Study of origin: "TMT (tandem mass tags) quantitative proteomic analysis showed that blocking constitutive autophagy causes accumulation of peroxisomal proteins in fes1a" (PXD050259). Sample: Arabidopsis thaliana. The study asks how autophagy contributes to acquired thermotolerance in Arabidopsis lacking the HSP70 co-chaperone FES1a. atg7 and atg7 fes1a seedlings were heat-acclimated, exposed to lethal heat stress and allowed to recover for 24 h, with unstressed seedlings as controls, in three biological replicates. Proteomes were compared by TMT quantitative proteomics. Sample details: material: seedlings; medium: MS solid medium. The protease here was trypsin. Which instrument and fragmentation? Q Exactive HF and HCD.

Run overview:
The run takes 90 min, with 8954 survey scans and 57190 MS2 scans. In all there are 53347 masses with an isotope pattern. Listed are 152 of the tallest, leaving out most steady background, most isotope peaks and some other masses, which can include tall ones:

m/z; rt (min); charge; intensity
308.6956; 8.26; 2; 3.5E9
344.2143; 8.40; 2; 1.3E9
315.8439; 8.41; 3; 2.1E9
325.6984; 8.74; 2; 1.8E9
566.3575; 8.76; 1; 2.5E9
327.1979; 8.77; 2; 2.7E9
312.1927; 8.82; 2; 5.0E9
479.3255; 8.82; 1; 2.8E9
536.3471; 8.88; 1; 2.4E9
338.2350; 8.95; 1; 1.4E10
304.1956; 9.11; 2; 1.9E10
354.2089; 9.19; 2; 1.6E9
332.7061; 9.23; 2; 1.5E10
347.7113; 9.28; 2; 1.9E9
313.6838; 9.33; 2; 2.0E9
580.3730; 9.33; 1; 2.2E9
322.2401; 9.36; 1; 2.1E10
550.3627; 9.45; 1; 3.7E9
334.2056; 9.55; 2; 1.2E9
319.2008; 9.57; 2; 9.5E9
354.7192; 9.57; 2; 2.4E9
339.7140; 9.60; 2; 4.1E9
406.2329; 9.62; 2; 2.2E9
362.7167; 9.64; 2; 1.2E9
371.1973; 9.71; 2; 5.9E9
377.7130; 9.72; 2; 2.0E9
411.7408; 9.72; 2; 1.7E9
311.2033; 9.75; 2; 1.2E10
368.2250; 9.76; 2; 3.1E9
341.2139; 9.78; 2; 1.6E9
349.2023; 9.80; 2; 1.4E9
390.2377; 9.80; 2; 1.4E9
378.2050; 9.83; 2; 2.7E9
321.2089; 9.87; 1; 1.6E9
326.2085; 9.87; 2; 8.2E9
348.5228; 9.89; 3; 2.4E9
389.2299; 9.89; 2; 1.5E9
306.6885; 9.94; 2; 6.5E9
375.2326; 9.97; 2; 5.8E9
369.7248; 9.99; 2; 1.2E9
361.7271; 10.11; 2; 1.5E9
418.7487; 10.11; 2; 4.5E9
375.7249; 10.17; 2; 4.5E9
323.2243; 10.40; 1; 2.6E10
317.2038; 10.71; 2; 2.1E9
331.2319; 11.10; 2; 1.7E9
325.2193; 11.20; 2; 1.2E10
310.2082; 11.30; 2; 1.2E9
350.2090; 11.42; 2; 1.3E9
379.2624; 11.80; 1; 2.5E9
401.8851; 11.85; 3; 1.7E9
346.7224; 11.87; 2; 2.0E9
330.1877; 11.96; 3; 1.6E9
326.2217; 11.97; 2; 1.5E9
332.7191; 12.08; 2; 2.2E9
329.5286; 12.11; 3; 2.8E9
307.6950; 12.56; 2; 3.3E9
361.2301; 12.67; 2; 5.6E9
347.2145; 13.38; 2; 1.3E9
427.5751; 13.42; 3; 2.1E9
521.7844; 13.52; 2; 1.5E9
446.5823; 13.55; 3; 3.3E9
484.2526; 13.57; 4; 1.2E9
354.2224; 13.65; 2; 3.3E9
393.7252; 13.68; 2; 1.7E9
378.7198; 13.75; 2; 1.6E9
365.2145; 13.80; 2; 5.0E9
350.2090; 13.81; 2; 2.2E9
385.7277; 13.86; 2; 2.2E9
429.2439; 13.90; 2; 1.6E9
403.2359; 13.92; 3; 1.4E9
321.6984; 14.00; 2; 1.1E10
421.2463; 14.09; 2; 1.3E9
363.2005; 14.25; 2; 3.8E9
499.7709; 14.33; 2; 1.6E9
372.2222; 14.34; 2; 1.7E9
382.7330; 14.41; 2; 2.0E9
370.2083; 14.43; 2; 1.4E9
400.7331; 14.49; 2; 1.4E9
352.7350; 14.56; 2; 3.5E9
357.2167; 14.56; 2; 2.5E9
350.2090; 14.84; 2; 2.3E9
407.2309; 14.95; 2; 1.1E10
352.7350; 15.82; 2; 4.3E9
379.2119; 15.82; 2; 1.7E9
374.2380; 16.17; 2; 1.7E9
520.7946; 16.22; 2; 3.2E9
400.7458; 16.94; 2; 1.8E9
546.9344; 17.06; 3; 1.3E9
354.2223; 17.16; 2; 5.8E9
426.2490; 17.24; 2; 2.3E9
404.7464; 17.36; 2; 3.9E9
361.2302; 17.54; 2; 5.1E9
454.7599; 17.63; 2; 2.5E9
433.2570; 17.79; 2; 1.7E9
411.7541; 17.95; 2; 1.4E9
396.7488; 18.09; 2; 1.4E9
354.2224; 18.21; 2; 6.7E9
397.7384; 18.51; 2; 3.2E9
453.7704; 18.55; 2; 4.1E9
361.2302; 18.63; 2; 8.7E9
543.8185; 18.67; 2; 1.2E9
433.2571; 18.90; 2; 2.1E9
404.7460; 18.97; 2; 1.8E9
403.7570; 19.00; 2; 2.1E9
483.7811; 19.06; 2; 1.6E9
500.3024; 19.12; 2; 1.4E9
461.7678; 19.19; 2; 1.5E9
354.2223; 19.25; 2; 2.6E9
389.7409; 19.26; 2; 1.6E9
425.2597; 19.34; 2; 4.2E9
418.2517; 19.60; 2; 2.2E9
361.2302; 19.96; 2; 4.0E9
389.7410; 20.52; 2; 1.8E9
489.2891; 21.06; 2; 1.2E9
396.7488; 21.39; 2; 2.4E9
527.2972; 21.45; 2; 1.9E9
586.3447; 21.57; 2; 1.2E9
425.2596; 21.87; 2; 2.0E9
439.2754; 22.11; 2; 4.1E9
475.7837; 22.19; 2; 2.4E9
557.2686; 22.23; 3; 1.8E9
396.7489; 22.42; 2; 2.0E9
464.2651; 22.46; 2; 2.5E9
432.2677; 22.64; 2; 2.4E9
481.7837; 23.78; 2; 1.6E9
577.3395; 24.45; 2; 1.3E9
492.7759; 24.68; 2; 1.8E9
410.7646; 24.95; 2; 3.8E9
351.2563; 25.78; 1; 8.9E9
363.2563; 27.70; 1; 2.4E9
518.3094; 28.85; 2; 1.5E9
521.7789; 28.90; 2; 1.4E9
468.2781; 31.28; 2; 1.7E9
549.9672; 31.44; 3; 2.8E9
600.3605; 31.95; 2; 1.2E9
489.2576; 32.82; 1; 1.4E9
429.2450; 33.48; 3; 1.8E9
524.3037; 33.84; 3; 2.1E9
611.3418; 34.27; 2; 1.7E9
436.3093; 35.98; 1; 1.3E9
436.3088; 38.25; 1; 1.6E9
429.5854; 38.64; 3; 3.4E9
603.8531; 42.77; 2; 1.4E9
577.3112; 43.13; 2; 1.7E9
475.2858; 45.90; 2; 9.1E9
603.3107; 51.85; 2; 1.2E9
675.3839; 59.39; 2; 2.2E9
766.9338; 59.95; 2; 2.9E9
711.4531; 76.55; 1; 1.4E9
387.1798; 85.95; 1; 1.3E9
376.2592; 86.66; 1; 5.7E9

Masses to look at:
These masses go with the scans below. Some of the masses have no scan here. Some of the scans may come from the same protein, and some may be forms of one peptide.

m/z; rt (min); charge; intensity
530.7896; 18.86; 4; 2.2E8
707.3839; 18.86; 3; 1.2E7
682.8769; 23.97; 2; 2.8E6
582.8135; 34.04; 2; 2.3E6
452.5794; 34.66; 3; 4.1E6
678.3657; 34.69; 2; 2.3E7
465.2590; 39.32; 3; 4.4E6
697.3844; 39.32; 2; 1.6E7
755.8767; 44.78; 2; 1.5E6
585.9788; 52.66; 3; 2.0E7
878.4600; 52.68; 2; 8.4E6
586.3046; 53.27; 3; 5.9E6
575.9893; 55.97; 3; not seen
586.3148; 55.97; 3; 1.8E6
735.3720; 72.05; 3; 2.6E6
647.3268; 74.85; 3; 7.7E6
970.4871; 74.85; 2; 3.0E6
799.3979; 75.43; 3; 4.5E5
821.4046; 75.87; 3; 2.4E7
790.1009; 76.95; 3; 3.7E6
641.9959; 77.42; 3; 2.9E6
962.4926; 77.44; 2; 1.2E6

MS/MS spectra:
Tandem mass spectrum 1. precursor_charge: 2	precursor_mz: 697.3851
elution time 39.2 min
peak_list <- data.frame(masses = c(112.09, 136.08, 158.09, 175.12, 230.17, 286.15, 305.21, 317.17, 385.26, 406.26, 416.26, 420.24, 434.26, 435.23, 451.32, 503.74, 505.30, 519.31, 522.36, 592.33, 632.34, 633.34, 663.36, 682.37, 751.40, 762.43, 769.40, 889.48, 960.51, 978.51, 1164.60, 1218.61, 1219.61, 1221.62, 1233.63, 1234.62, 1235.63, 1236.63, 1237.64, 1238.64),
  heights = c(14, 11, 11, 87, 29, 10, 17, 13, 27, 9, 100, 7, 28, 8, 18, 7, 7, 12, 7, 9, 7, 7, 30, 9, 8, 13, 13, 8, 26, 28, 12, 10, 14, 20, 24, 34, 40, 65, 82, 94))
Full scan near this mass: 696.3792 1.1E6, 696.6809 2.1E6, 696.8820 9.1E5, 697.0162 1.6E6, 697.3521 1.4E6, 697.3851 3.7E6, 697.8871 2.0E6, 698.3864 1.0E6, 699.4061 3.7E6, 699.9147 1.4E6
First choice: (tmtpro)-EASAVTDLQR
ID confidence: 99%
From: hypothetical protein (At5g11280, A0A178UPA2)
Explained peaks: 175.12 y1, 416.26 y3, 632.34 y5, 889.48 y8, 960.51 y9, 434.26 b1, 505.30 b2, 592.33 b3, 663.36 b4, 762.43 b5, 978.51 b7, 158.09 y1-NH3, 286.15 y2-NH3, 406.26 a1, 112.09 Imm-R-NH3, 305.21 tag ion

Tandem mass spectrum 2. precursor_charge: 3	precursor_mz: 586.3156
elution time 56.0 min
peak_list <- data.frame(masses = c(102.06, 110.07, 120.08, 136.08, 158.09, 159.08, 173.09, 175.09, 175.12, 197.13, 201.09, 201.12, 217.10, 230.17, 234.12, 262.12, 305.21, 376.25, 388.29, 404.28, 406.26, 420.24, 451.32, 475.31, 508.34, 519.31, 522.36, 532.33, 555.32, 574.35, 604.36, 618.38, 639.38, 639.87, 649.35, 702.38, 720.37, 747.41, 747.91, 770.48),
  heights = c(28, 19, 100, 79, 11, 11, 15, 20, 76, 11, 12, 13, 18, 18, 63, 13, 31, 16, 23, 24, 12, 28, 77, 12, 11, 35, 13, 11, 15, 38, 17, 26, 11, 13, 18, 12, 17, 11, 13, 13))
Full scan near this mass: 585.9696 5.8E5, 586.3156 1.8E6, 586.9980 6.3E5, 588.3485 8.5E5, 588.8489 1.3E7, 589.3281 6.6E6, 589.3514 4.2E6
First choice: (tmtpro)-DVVYSADNNLSVR via the M+1 peak
ID confidence: 60%
From: Probable carboxylesterase 12 (CXE12, Q9SMN0), if the peptide is right
Explained peaks: 175.12 y1, 420.24 b1, 519.31 b2, 618.38 b3, 158.09 y1-NH3, 136.08 Imm-Y, 305.21 tag ion

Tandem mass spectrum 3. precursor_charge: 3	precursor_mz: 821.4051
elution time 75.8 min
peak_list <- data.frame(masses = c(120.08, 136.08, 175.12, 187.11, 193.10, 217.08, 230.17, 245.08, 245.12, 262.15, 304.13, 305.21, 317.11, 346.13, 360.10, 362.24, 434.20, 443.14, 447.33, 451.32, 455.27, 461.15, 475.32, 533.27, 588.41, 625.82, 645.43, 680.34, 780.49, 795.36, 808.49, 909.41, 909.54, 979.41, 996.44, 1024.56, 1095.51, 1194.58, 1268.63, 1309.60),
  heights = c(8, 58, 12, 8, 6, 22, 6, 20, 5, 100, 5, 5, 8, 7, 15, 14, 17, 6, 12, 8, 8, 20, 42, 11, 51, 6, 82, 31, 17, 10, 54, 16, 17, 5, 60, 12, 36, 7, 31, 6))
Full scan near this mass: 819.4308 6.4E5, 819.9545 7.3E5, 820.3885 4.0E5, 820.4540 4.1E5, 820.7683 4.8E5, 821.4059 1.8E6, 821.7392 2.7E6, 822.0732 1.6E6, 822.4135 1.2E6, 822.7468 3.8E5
First choice: (tmtpro)-GILGYTDEDVVSNDFVGDSR
ID confidence: 99%
From: Glyceraldehyde-3-phosphate dehydrogenase GAPCP1, chloroplastic (GAPCP1, Q9SAJ6)
Explained peaks: 175.12 y1, 262.15 y2, 434.20 y4, 533.27 y5, 680.34 y6, 795.36 y7, 909.41 y8, 996.44 y9, 1095.51 y10, 1194.58 y11, 1309.60 y12, 362.24 b1, 475.32 b2, 588.41 b3, 645.43 b4, 808.49 b5, 909.54 b6, 1024.56 b7, 1268.63 b9, 245.12 y2-NH3, 979.41 y9-NH3, 447.33 a2, 780.49 a5, 187.11 internal VS, 217.08 internal TD, 245.08 internal DE, 317.11 internal SND, 346.13 internal TDE, 360.10 internal DED, 461.15 internal TDED, 120.08 Imm-F, 136.08 Imm-Y, 305.21 tag ion

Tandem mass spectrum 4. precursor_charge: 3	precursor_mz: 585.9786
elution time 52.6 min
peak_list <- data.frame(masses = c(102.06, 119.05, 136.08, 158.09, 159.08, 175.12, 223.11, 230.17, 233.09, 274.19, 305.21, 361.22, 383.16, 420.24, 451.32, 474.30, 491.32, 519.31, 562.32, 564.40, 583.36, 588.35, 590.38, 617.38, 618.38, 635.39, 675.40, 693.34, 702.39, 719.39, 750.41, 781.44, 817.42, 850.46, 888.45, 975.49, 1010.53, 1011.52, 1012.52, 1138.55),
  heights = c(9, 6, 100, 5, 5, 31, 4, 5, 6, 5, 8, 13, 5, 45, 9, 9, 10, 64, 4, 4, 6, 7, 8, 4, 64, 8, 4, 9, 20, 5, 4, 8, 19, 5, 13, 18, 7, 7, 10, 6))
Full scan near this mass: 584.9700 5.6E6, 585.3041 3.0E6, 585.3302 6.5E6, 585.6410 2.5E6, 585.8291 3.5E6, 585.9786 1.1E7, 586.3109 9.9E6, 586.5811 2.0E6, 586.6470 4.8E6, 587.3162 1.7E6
First choice: (tmtpro)-DVVYSADNNLSVR
ID confidence: 99%
From: Probable carboxylesterase 12 (CXE12, Q9SMN0)
Explained peaks: 175.12 y1, 274.19 y2, 361.22 y3, 474.30 y4, 588.35 y5, 702.39 y6, 817.42 y7, 888.45 y8, 975.49 y9, 1138.55 y10, 420.24 b1, 519.31 b2, 618.38 b3, 781.44 b4, 158.09 y1-NH3, 850.46 b5-H2O, 491.32 a2, 590.38 a3, 159.08 internal SA, 136.08 Imm-Y, 305.21 tag ion

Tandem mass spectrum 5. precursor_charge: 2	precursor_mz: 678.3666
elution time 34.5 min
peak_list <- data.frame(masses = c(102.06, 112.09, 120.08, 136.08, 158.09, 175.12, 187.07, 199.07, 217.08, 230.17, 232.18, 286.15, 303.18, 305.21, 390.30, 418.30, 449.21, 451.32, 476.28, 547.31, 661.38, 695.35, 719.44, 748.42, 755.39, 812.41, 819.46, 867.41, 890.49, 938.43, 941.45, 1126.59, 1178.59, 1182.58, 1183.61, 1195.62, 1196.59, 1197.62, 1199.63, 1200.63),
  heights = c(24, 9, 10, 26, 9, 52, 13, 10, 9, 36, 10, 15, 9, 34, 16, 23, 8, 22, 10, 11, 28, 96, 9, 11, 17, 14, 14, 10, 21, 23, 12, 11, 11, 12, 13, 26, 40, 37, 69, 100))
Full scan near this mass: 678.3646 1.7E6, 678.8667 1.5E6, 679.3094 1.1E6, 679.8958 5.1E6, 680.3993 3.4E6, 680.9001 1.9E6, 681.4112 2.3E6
First choice: (tmtpro)-LAGDSAAYQR
ID confidence: 99%
From: 3-ketoacyl-CoA thiolase 2, peroxisomal (PED1, Q56WD9)
Explained peaks: 175.12 y1, 303.18 y2, 695.35 y6, 938.43 y9, 418.30 b1, 661.38 b4, 748.42 b5, 819.46 b6, 890.49 b7, 158.09 y1-NH3, 286.15 y2-NH3, 449.21 y3-NH3, 390.30 a1, 112.09 Imm-R-NH3, 136.08 Imm-Y, 305.21 tag ion

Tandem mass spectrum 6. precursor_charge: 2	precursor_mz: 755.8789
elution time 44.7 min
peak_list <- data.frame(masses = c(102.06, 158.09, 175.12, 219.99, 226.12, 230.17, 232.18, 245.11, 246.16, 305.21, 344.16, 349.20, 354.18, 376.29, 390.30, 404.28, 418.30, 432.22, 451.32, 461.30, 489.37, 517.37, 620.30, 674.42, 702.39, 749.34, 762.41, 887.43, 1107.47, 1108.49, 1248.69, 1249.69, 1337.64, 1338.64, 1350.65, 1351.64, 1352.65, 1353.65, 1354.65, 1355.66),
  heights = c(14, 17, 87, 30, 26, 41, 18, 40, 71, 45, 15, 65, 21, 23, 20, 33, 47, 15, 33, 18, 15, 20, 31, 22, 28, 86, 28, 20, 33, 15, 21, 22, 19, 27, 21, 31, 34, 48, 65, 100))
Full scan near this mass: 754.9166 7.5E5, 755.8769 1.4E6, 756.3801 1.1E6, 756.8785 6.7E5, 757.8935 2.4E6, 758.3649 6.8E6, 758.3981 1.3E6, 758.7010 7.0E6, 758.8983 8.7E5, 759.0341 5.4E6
First choice: (tmtpro)-VGWDESTAGER
ID confidence: 99%
From: Auxin response factor 8 (ARF8, Q9FGV1) (or a close relative)
Explained peaks: 175.12 y1, 432.22 y4, 620.30 y6, 749.34 y7, 1107.47 y10, 404.28 b1, 461.30 b2, 762.41 b4, 158.09 y1-NH3, 344.16 y3-NH3, 376.29 a1, 102.06 Imm-E, 305.21 tag ion

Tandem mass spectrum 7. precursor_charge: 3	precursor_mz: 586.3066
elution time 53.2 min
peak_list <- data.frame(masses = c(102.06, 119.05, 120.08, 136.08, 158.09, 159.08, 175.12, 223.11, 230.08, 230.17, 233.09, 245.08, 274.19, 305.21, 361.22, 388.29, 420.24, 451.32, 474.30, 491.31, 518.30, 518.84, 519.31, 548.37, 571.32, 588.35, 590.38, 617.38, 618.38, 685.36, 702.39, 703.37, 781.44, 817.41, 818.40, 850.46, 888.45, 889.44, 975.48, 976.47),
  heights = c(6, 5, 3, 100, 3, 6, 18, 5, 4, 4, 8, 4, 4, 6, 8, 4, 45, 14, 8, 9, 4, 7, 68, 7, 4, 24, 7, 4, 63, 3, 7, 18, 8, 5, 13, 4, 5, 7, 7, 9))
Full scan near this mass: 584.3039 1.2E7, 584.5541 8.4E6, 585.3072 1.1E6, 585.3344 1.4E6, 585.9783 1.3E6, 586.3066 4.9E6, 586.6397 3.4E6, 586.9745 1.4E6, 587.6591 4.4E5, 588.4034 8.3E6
Compared with scan 4, this peptide measures about 0.98 Da heavier. The peaks in common include scan 4's b2, b3, b4, y1, y2, y3, y4 and y5. Shifted by that mass: scan 4's y6 to 703.37, y7 to 818.40, y8 to 889.44, y9 to 976.47.
First choice: (tmtpro)-DVVYSADN(deam)NLSVR
ID confidence: 98%
From: Probable carboxylesterase 12 (CXE12, Q9SMN0)
Explained peaks: 175.12 y1, 274.19 y2, 361.22 y3, 474.30 y4, 588.35 y5, 703.37 y6, 818.40 y7, 889.44 y8, 976.47 y9, 420.24 b1, 519.31 b2, 618.38 b3, 781.44 b4, 158.09 y1-NH3, 571.32 y5-NH3, 685.36 y6-H2O, 850.46 b5-H2O, 491.31 a2, 590.38 a3, 159.08 internal SA, 230.08 internal N(deam)N, 136.08 Imm-Y, 305.21 tag ion

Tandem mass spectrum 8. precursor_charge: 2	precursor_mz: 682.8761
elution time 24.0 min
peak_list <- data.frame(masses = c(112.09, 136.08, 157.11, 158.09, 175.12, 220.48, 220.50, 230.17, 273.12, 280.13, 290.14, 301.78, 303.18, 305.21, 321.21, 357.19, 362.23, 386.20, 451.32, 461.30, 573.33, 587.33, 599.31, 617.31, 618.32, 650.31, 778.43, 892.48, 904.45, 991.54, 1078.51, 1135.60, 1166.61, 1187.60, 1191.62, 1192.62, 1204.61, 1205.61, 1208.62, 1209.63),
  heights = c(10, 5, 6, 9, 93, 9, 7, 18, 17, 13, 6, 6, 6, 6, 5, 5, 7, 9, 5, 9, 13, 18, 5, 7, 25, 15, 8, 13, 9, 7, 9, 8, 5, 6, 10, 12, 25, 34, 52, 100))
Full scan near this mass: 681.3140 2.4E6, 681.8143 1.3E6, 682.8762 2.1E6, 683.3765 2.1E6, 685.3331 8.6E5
First choice: (tmtpro)-GVTSENVAQR
ID confidence: 99%
From: 3-ketoacyl-CoA thiolase 2, peroxisomal (PED1, Q56WD9)
Explained peaks: 175.12 y1, 303.18 y2, 587.33 y5, 904.45 y8, 362.23 b1, 461.30 b2, 778.43 b5, 892.48 b6, 991.54 b7, 157.11 y1-H2O, 158.09 y1-NH3, 357.19 y3-NH3, 112.09 Imm-R-NH3, 305.21 tag ion

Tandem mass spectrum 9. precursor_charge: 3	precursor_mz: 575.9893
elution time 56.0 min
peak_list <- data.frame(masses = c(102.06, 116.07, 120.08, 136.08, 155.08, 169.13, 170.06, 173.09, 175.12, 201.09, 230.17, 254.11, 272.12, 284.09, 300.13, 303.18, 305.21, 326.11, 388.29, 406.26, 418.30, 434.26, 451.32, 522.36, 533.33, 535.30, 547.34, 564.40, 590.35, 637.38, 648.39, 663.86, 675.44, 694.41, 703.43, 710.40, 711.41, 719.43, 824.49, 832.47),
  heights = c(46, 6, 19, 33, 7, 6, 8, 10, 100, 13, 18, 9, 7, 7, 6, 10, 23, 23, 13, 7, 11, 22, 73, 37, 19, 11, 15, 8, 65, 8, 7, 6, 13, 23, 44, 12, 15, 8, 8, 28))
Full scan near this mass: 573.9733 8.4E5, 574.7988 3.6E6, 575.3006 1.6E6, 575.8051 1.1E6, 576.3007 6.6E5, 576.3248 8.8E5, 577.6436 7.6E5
First choice: (tmtpro)-LDGIEAEGDAK(tmtpro)
ID confidence: 99%
From: BAG family molecular chaperone regulator 4 (BAG4, Q8RX71)
Explained peaks: 451.32 y1, 522.36 y2, 637.38 y3, 694.41 y4, 418.30 b1, 533.33 b2, 590.35 b3, 703.43 b4, 832.47 b5, 675.44 a4, 102.06 Imm-E, 305.21 tag ion

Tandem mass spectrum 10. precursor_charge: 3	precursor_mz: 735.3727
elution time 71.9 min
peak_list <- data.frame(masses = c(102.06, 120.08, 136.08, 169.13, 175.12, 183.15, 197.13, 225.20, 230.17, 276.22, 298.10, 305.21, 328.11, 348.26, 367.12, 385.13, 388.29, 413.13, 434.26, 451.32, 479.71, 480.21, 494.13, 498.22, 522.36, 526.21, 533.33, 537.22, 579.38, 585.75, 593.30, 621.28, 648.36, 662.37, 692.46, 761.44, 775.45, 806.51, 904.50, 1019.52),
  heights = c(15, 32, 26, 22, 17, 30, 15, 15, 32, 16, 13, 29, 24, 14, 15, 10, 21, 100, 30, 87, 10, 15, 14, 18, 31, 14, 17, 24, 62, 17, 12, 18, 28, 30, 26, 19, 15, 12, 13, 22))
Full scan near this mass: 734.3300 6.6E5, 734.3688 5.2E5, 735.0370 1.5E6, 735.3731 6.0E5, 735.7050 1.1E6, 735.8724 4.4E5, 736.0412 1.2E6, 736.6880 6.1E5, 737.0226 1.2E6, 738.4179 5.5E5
First choice: not identified

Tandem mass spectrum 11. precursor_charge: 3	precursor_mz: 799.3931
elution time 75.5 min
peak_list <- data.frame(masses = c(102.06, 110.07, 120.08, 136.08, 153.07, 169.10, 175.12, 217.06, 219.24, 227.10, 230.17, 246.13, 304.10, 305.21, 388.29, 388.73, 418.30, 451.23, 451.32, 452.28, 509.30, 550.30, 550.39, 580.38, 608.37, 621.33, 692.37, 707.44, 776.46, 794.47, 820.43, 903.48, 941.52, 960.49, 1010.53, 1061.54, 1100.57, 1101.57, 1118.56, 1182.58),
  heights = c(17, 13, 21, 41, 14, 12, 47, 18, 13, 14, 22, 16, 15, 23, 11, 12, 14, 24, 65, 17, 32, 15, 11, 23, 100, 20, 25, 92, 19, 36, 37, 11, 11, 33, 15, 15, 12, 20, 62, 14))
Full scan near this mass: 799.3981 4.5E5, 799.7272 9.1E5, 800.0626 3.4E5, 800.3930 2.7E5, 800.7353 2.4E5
First choice: (tmtpro)-FGVVSM(ox)C(cam)IGTGM(ox)GAAAVFER
ID confidence: 99%
From: 3-ketoacyl-CoA thiolase 2, peroxisomal (PED1, Q56WD9)
Explained peaks: 175.12 y1, 451.23 y3, 550.30 y4, 621.33 y5, 692.37 y6, 820.43 y8, 452.28 b1, 509.30 b2, 608.37 b3, 707.44 b4, 794.47 b5, 960.49 y10-CH4SO, 1061.54 y11-CH4SO, 1118.56 y12-CH4SO, 776.46 b5-H2O, 580.38 a3, 102.06 Imm-E, 120.08 Imm-F, 305.21 tag ion

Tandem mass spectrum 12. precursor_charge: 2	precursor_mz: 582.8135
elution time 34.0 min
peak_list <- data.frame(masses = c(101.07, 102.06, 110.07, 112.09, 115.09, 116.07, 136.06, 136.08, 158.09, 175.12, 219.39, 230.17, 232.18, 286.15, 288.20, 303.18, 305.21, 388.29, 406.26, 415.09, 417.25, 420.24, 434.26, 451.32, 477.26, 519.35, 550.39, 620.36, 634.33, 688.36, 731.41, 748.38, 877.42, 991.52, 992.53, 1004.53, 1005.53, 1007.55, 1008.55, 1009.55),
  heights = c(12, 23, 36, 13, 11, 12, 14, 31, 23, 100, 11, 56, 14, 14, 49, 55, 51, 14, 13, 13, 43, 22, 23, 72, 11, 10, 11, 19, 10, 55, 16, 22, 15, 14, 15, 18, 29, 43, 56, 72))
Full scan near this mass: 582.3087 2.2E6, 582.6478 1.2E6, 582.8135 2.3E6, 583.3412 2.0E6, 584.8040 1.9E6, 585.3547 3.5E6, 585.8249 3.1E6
First choice: (tmtpro)-GDGVDELR
ID confidence: 98%
From: 3-ketoacyl-CoA thiolase 2, peroxisomal (PED1, Q56WD9)
Explained peaks: 175.12 y1, 288.20 y2, 417.25 y3, 688.36 y6, 477.26 b2, 748.38 b5, 877.42 b6, 158.09 y1-NH3, 102.06 Imm-E, 112.09 Imm-R-NH3, 305.21 tag ion

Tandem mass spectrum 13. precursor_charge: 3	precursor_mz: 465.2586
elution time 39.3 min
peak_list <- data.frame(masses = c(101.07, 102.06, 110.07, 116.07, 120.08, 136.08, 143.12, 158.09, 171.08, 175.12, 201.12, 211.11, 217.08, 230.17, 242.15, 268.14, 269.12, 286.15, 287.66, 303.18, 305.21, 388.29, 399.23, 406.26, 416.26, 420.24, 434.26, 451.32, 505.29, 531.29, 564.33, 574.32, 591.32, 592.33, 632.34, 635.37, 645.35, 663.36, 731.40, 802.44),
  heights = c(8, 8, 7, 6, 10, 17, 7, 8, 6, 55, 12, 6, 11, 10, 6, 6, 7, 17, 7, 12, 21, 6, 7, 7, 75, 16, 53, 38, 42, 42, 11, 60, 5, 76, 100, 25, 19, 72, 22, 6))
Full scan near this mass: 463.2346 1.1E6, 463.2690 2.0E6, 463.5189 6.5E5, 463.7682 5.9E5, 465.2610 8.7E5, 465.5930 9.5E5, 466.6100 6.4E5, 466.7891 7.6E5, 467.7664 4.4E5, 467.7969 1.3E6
Same neutral mass as scan 1, in a different charge state and at about the same time. Shared peaks include scan 1's b1, b2, b3, b4, y1, y3 and y5.
First choice: (tmtpro)-EASAVTDLQR
ID confidence: 99%
From: hypothetical protein (At5g11280, A0A178UPA2)
Explained peaks: 175.12 y1, 303.18 y2, 416.26 y3, 531.29 y4, 632.34 y5, 731.40 y6, 802.44 y7, 434.26 b1, 505.29 b2, 592.33 b3, 663.36 b4, 158.09 y1-NH3, 286.15 y2-NH3, 399.23 y3-NH3, 574.32 b3-H2O, 645.35 b4-H2O, 406.26 a1, 564.33 a3, 635.37 a4, 201.12 internal VT, 217.08 internal TD, 242.15 internal LQ, 101.07 Imm-Q, 102.06 Imm-E, 305.21 tag ion

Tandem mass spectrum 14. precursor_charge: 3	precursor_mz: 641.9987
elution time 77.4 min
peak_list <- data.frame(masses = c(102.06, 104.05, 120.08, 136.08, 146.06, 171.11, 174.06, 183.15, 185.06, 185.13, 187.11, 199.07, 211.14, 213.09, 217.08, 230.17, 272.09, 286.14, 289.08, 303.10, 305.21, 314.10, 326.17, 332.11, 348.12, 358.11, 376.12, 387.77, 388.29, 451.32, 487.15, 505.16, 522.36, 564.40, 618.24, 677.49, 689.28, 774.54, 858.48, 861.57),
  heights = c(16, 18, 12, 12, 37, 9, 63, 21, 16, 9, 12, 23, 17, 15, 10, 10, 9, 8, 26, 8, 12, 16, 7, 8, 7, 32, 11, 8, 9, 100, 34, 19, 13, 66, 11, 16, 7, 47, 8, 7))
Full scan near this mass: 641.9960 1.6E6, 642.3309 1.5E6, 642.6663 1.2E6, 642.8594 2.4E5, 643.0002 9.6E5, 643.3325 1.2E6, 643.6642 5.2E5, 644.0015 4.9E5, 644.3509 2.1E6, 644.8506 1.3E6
First choice: (ac)-MDSEIAVDC(cam)SPLLK(tmtpro)
ID confidence: 99%
From: Probable carboxylesterase 12 (CXE12, Q9SMN0)
Explained peaks: 451.32 y1, 564.40 y2, 677.49 y3, 774.54 y4, 387.77 y4 2+, 861.57 y5, 174.06 b1, 289.08 b2, 376.12 b3, 505.16 b4, 618.24 b5, 689.28 b6, 358.11 b3-H2O, 487.15 b4-H2O, 146.06 a1, 348.12 a3, 171.11 internal AV, 183.15 internal PL-CO, 185.13 internal IA, 199.07 internal SE-H2O, 211.14 internal PL, 217.08 internal SE, 286.14 internal AVD, 314.10 internal DSE-H2O, 332.11 internal DSE, 102.06 Imm-E, 104.05 Imm-M, 305.21 tag ion

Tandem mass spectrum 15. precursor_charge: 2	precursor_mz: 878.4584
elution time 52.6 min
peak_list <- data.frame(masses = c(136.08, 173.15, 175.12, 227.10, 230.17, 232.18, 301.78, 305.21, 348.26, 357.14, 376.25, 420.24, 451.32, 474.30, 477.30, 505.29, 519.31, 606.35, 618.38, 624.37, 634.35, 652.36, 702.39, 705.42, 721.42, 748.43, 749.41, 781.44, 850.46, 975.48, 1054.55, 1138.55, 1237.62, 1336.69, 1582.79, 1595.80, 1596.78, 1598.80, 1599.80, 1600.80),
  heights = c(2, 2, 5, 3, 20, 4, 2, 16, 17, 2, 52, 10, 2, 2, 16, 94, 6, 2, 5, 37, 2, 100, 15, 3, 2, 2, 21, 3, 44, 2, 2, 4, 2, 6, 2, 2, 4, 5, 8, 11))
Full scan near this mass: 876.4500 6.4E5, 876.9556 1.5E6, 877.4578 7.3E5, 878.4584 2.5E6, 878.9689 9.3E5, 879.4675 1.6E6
The same neutral mass as scan 4, in a different charge state and at about the same time. Recurring here: that scan's b2, b3, b4, y1, y4, y6, y9 and y10.
First choice: (tmtpro)-DVVYSADNNLSVR
ID confidence: 90%
From: Probable carboxylesterase 12 (CXE12, Q9SMN0)
Explained peaks: 175.12 y1, 474.30 y4, 702.39 y6, 975.48 y9, 1138.55 y10, 1237.62 y11, 1336.69 y12, 420.24 b1, 519.31 b2, 618.38 b3, 781.44 b4, 850.46 b5-H2O, 136.08 Imm-Y, 305.21 tag ion

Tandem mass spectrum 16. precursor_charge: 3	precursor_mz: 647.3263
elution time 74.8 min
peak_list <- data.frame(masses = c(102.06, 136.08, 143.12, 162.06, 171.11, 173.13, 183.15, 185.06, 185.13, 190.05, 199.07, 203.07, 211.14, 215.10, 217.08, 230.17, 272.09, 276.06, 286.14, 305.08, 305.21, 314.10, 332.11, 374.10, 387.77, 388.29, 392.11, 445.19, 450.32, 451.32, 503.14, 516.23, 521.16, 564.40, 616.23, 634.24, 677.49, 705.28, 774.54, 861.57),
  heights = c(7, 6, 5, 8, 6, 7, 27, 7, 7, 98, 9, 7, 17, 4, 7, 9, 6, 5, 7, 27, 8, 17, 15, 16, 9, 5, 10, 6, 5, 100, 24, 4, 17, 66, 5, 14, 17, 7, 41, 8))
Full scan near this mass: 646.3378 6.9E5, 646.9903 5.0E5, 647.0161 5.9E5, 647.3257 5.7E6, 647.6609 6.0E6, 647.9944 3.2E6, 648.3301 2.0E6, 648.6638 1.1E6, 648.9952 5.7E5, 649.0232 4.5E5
Relative to scan 14, the neutral mass is about 15.98 Da heavier. Shared peaks include scan 14's y1, y2, y3, y4, y4 2+ and y5. Shifted by that mass: that scan's b4 to 521.16, b5 to 634.24, b6 to 705.28.
First choice: (ac)-M(ox)DSEIAVDC(cam)SPLLK(tmtpro)
ID confidence: 99%
From: Probable carboxylesterase 12 (CXE12, Q9SMN0)
Explained peaks: 451.32 y1, 564.40 y2, 677.49 y3, 774.54 y4, 387.77 y4 2+, 861.57 y5, 190.05 b1, 305.08 b2, 392.11 b3, 521.16 b4, 634.24 b5, 705.28 b6, 374.10 b3-H2O, 503.14 b4-H2O, 616.23 b5-H2O, 162.06 a1, 143.12 internal AV-CO, 171.11 internal AV, 183.15 internal PL-CO, 185.06 internal DS-H2O, 185.13 internal IA, 199.07 internal SE-H2O, 203.07 internal DS, 211.14 internal PL, 215.10 internal VD, 217.08 internal SE, 276.06 internal DC(cam), 286.14 internal AVD, 314.10 internal DSE-H2O, 332.11 internal DSE, 445.19 internal DSEI, 102.06 Imm-E, 305.21 tag ion

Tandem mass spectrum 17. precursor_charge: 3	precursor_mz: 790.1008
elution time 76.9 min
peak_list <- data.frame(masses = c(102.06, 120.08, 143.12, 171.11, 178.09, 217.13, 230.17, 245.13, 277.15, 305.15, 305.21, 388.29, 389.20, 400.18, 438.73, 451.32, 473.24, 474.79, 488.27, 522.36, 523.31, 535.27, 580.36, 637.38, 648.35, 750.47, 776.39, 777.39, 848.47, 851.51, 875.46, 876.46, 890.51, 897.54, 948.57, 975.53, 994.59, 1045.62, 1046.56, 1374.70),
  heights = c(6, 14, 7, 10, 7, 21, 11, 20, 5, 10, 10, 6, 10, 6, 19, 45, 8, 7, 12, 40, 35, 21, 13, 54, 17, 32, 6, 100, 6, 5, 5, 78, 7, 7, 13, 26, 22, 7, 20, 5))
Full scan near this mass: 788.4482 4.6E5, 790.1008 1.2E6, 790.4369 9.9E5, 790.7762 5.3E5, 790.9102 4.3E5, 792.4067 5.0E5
First choice: (tmtpro)-DDIEVVAVNDPFIDAK(tmtpro)
ID confidence: 99%
From: Glyceraldehyde-3-phosphate dehydrogenase GAPCP1, chloroplastic (GAPCP1, Q9SAJ6) (or a close relative)
Explained peaks: 451.32 y1, 522.36 y2, 637.38 y3, 750.47 y4, 897.54 y5, 994.59 y6, 535.27 b2, 648.35 b3, 777.39 b4, 876.46 b5, 975.53 b6, 1046.56 b7, 1374.70 b10, 848.47 a5, 143.12 internal VA-CO, 171.11 internal VA, 217.13 internal PF-CO, 245.13 internal PF, 400.18 internal AVND, 473.24 internal DPFI, 102.06 Imm-E, 120.08 Imm-F, 305.21 tag ion

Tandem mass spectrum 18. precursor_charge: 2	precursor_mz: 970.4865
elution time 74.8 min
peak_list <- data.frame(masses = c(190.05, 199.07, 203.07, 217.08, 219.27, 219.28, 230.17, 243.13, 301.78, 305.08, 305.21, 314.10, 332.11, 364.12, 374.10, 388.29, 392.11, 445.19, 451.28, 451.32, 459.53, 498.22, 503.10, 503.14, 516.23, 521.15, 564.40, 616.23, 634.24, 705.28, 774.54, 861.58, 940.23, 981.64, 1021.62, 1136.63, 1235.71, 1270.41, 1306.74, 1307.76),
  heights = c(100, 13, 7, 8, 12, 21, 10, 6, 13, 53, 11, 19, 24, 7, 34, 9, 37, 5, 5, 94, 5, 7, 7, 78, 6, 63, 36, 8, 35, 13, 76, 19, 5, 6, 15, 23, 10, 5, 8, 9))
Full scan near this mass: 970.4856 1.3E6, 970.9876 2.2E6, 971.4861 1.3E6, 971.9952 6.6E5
The same neutral mass as scan 16, in a different charge state and at about the same time. Shared peaks include scan 16's b3, b4, b5, b6, y1, y2, y4 and y5.
First choice: (ac)-M(ox)DSEIAVDC(cam)SPLLK(tmtpro)
ID confidence: 99%
From: Probable carboxylesterase 12 (CXE12, Q9SMN0)
Explained peaks: 451.32 y1, 564.40 y2, 774.54 y4, 861.58 y5, 1136.63 y7, 1235.71 y8, 1306.74 y9, 190.05 b1, 305.08 b2, 392.11 b3, 521.15 b4, 634.24 b5, 705.28 b6, 374.10 b3-H2O, 503.14 b4-H2O, 616.23 b5-H2O, 364.12 a3, 199.07 internal SE-H2O, 203.07 internal DS, 217.08 internal SE, 243.13 internal EI, 314.10 internal DSE-H2O, 332.11 internal DSE, 445.19 internal DSEI, 305.21 tag ion, 1307.76 y9 M+1

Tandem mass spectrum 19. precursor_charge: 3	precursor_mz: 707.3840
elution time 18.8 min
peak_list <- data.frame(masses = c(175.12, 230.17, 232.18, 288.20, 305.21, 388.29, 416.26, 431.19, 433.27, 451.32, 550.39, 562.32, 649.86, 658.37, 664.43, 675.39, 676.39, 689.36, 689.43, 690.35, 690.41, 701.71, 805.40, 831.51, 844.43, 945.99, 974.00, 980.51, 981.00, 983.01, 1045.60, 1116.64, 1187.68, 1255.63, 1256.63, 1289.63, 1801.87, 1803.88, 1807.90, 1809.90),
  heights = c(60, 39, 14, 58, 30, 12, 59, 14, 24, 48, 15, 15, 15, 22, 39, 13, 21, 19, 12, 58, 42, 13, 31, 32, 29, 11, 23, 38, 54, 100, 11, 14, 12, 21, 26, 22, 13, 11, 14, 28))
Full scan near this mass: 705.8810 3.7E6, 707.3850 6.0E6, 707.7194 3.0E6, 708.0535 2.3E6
First choice: (tmtpro)-QEQDQAAVDSHRK(tmtpro)
ID confidence: 99%
From: 3-ketoacyl-CoA thiolase 2, peroxisomal (PED1, Q56WD9)
Explained peaks: 451.32 y1, 831.51 y4, 416.26 y4 2+, 1045.60 y6, 1116.64 y7, 1187.68 y8, 658.37 y9 2+, 433.27 b1, 562.32 b2, 805.40 b4, 1289.63 b9, 649.86 y9-NH3 2+, 701.71 prec-NH3 3+, 305.21 tag ion

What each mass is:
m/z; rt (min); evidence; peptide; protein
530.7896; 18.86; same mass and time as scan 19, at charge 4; (tmtpro)-QEQDQAAVDSHRK(tmtpro); PED1
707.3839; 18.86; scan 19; (tmtpro)-QEQDQAAVDSHRK(tmtpro); PED1
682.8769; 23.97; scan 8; (tmtpro)-GVTSENVAQR; PED1
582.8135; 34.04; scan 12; (tmtpro)-GDGVDELR; PED1
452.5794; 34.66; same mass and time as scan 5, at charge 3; (tmtpro)-LAGDSAAYQR; PED1
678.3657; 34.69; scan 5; (tmtpro)-LAGDSAAYQR; PED1
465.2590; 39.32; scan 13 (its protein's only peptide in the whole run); (tmtpro)-EASAVTDLQR; hypothetical protein (A0A178UPA2) (rests on one peptide)
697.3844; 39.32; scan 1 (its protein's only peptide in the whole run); (tmtpro)-EASAVTDLQR; hypothetical protein (A0A178UPA2) (rests on one peptide)
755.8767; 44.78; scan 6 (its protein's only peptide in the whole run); (tmtpro)-VGWDESTAGER; ARF8 (or a close relative) (rests on one peptide)
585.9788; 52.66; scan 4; (tmtpro)-DVVYSADNNLSVR; CXE12
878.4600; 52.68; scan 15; (tmtpro)-DVVYSADNNLSVR; CXE12
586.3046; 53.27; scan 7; (tmtpro)-DVVYSADN(deam)NLSVR; CXE12
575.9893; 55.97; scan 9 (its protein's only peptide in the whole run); (tmtpro)-LDGIEAEGDAK(tmtpro); BAG4 (rests on one peptide)
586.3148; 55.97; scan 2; (tmtpro)-DVVYSADNNLSVR via the M+1 peak (uncertain); CXE12, if the peptide is right
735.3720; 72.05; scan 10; unknown; -
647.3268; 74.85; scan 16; (ac)-M(ox)DSEIAVDC(cam)SPLLK(tmtpro); CXE12
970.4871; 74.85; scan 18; (ac)-M(ox)DSEIAVDC(cam)SPLLK(tmtpro); CXE12
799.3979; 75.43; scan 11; (tmtpro)-FGVVSM(ox)C(cam)IGTGM(ox)GAAAVFER; PED1
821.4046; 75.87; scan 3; (tmtpro)-GILGYTDEDVVSNDFVGDSR; GAPCP1
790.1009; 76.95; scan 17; (tmtpro)-DDIEVVAVNDPFIDAK(tmtpro); GAPCP1 (or a close relative)
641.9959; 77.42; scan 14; (ac)-MDSEIAVDC(cam)SPLLK(tmtpro); CXE12
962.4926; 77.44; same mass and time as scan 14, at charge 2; (ac)-MDSEIAVDC(cam)SPLLK(tmtpro); CXE12

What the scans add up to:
- Scans 3 and 17: 2 peptides of Glyceraldehyde-3-phosphate dehydrogenase GAPCP1, chloroplastic (GAPCP1, Q9SAJ6). These scans cover residues 109-124 and 356-375 of its 422 residues. 1 of the peptides could also come from a close relative.
- Scans 4, 7, 14, 15, 16 and 18: 2 peptides of Probable carboxylesterase 12 (CXE12, Q9SMN0). These scans cover residues 1-14 and 44-56 of its 324 residues. Scan 2 may belong here too.
- Scans 5, 8, 11, 12 and 19: 5 peptides of 3-ketoacyl-CoA thiolase 2, peroxisomal (PED1, Q56WD9). These scans cover residues 35-44, 197-206, 212-224 and 419-446 of its 462 residues.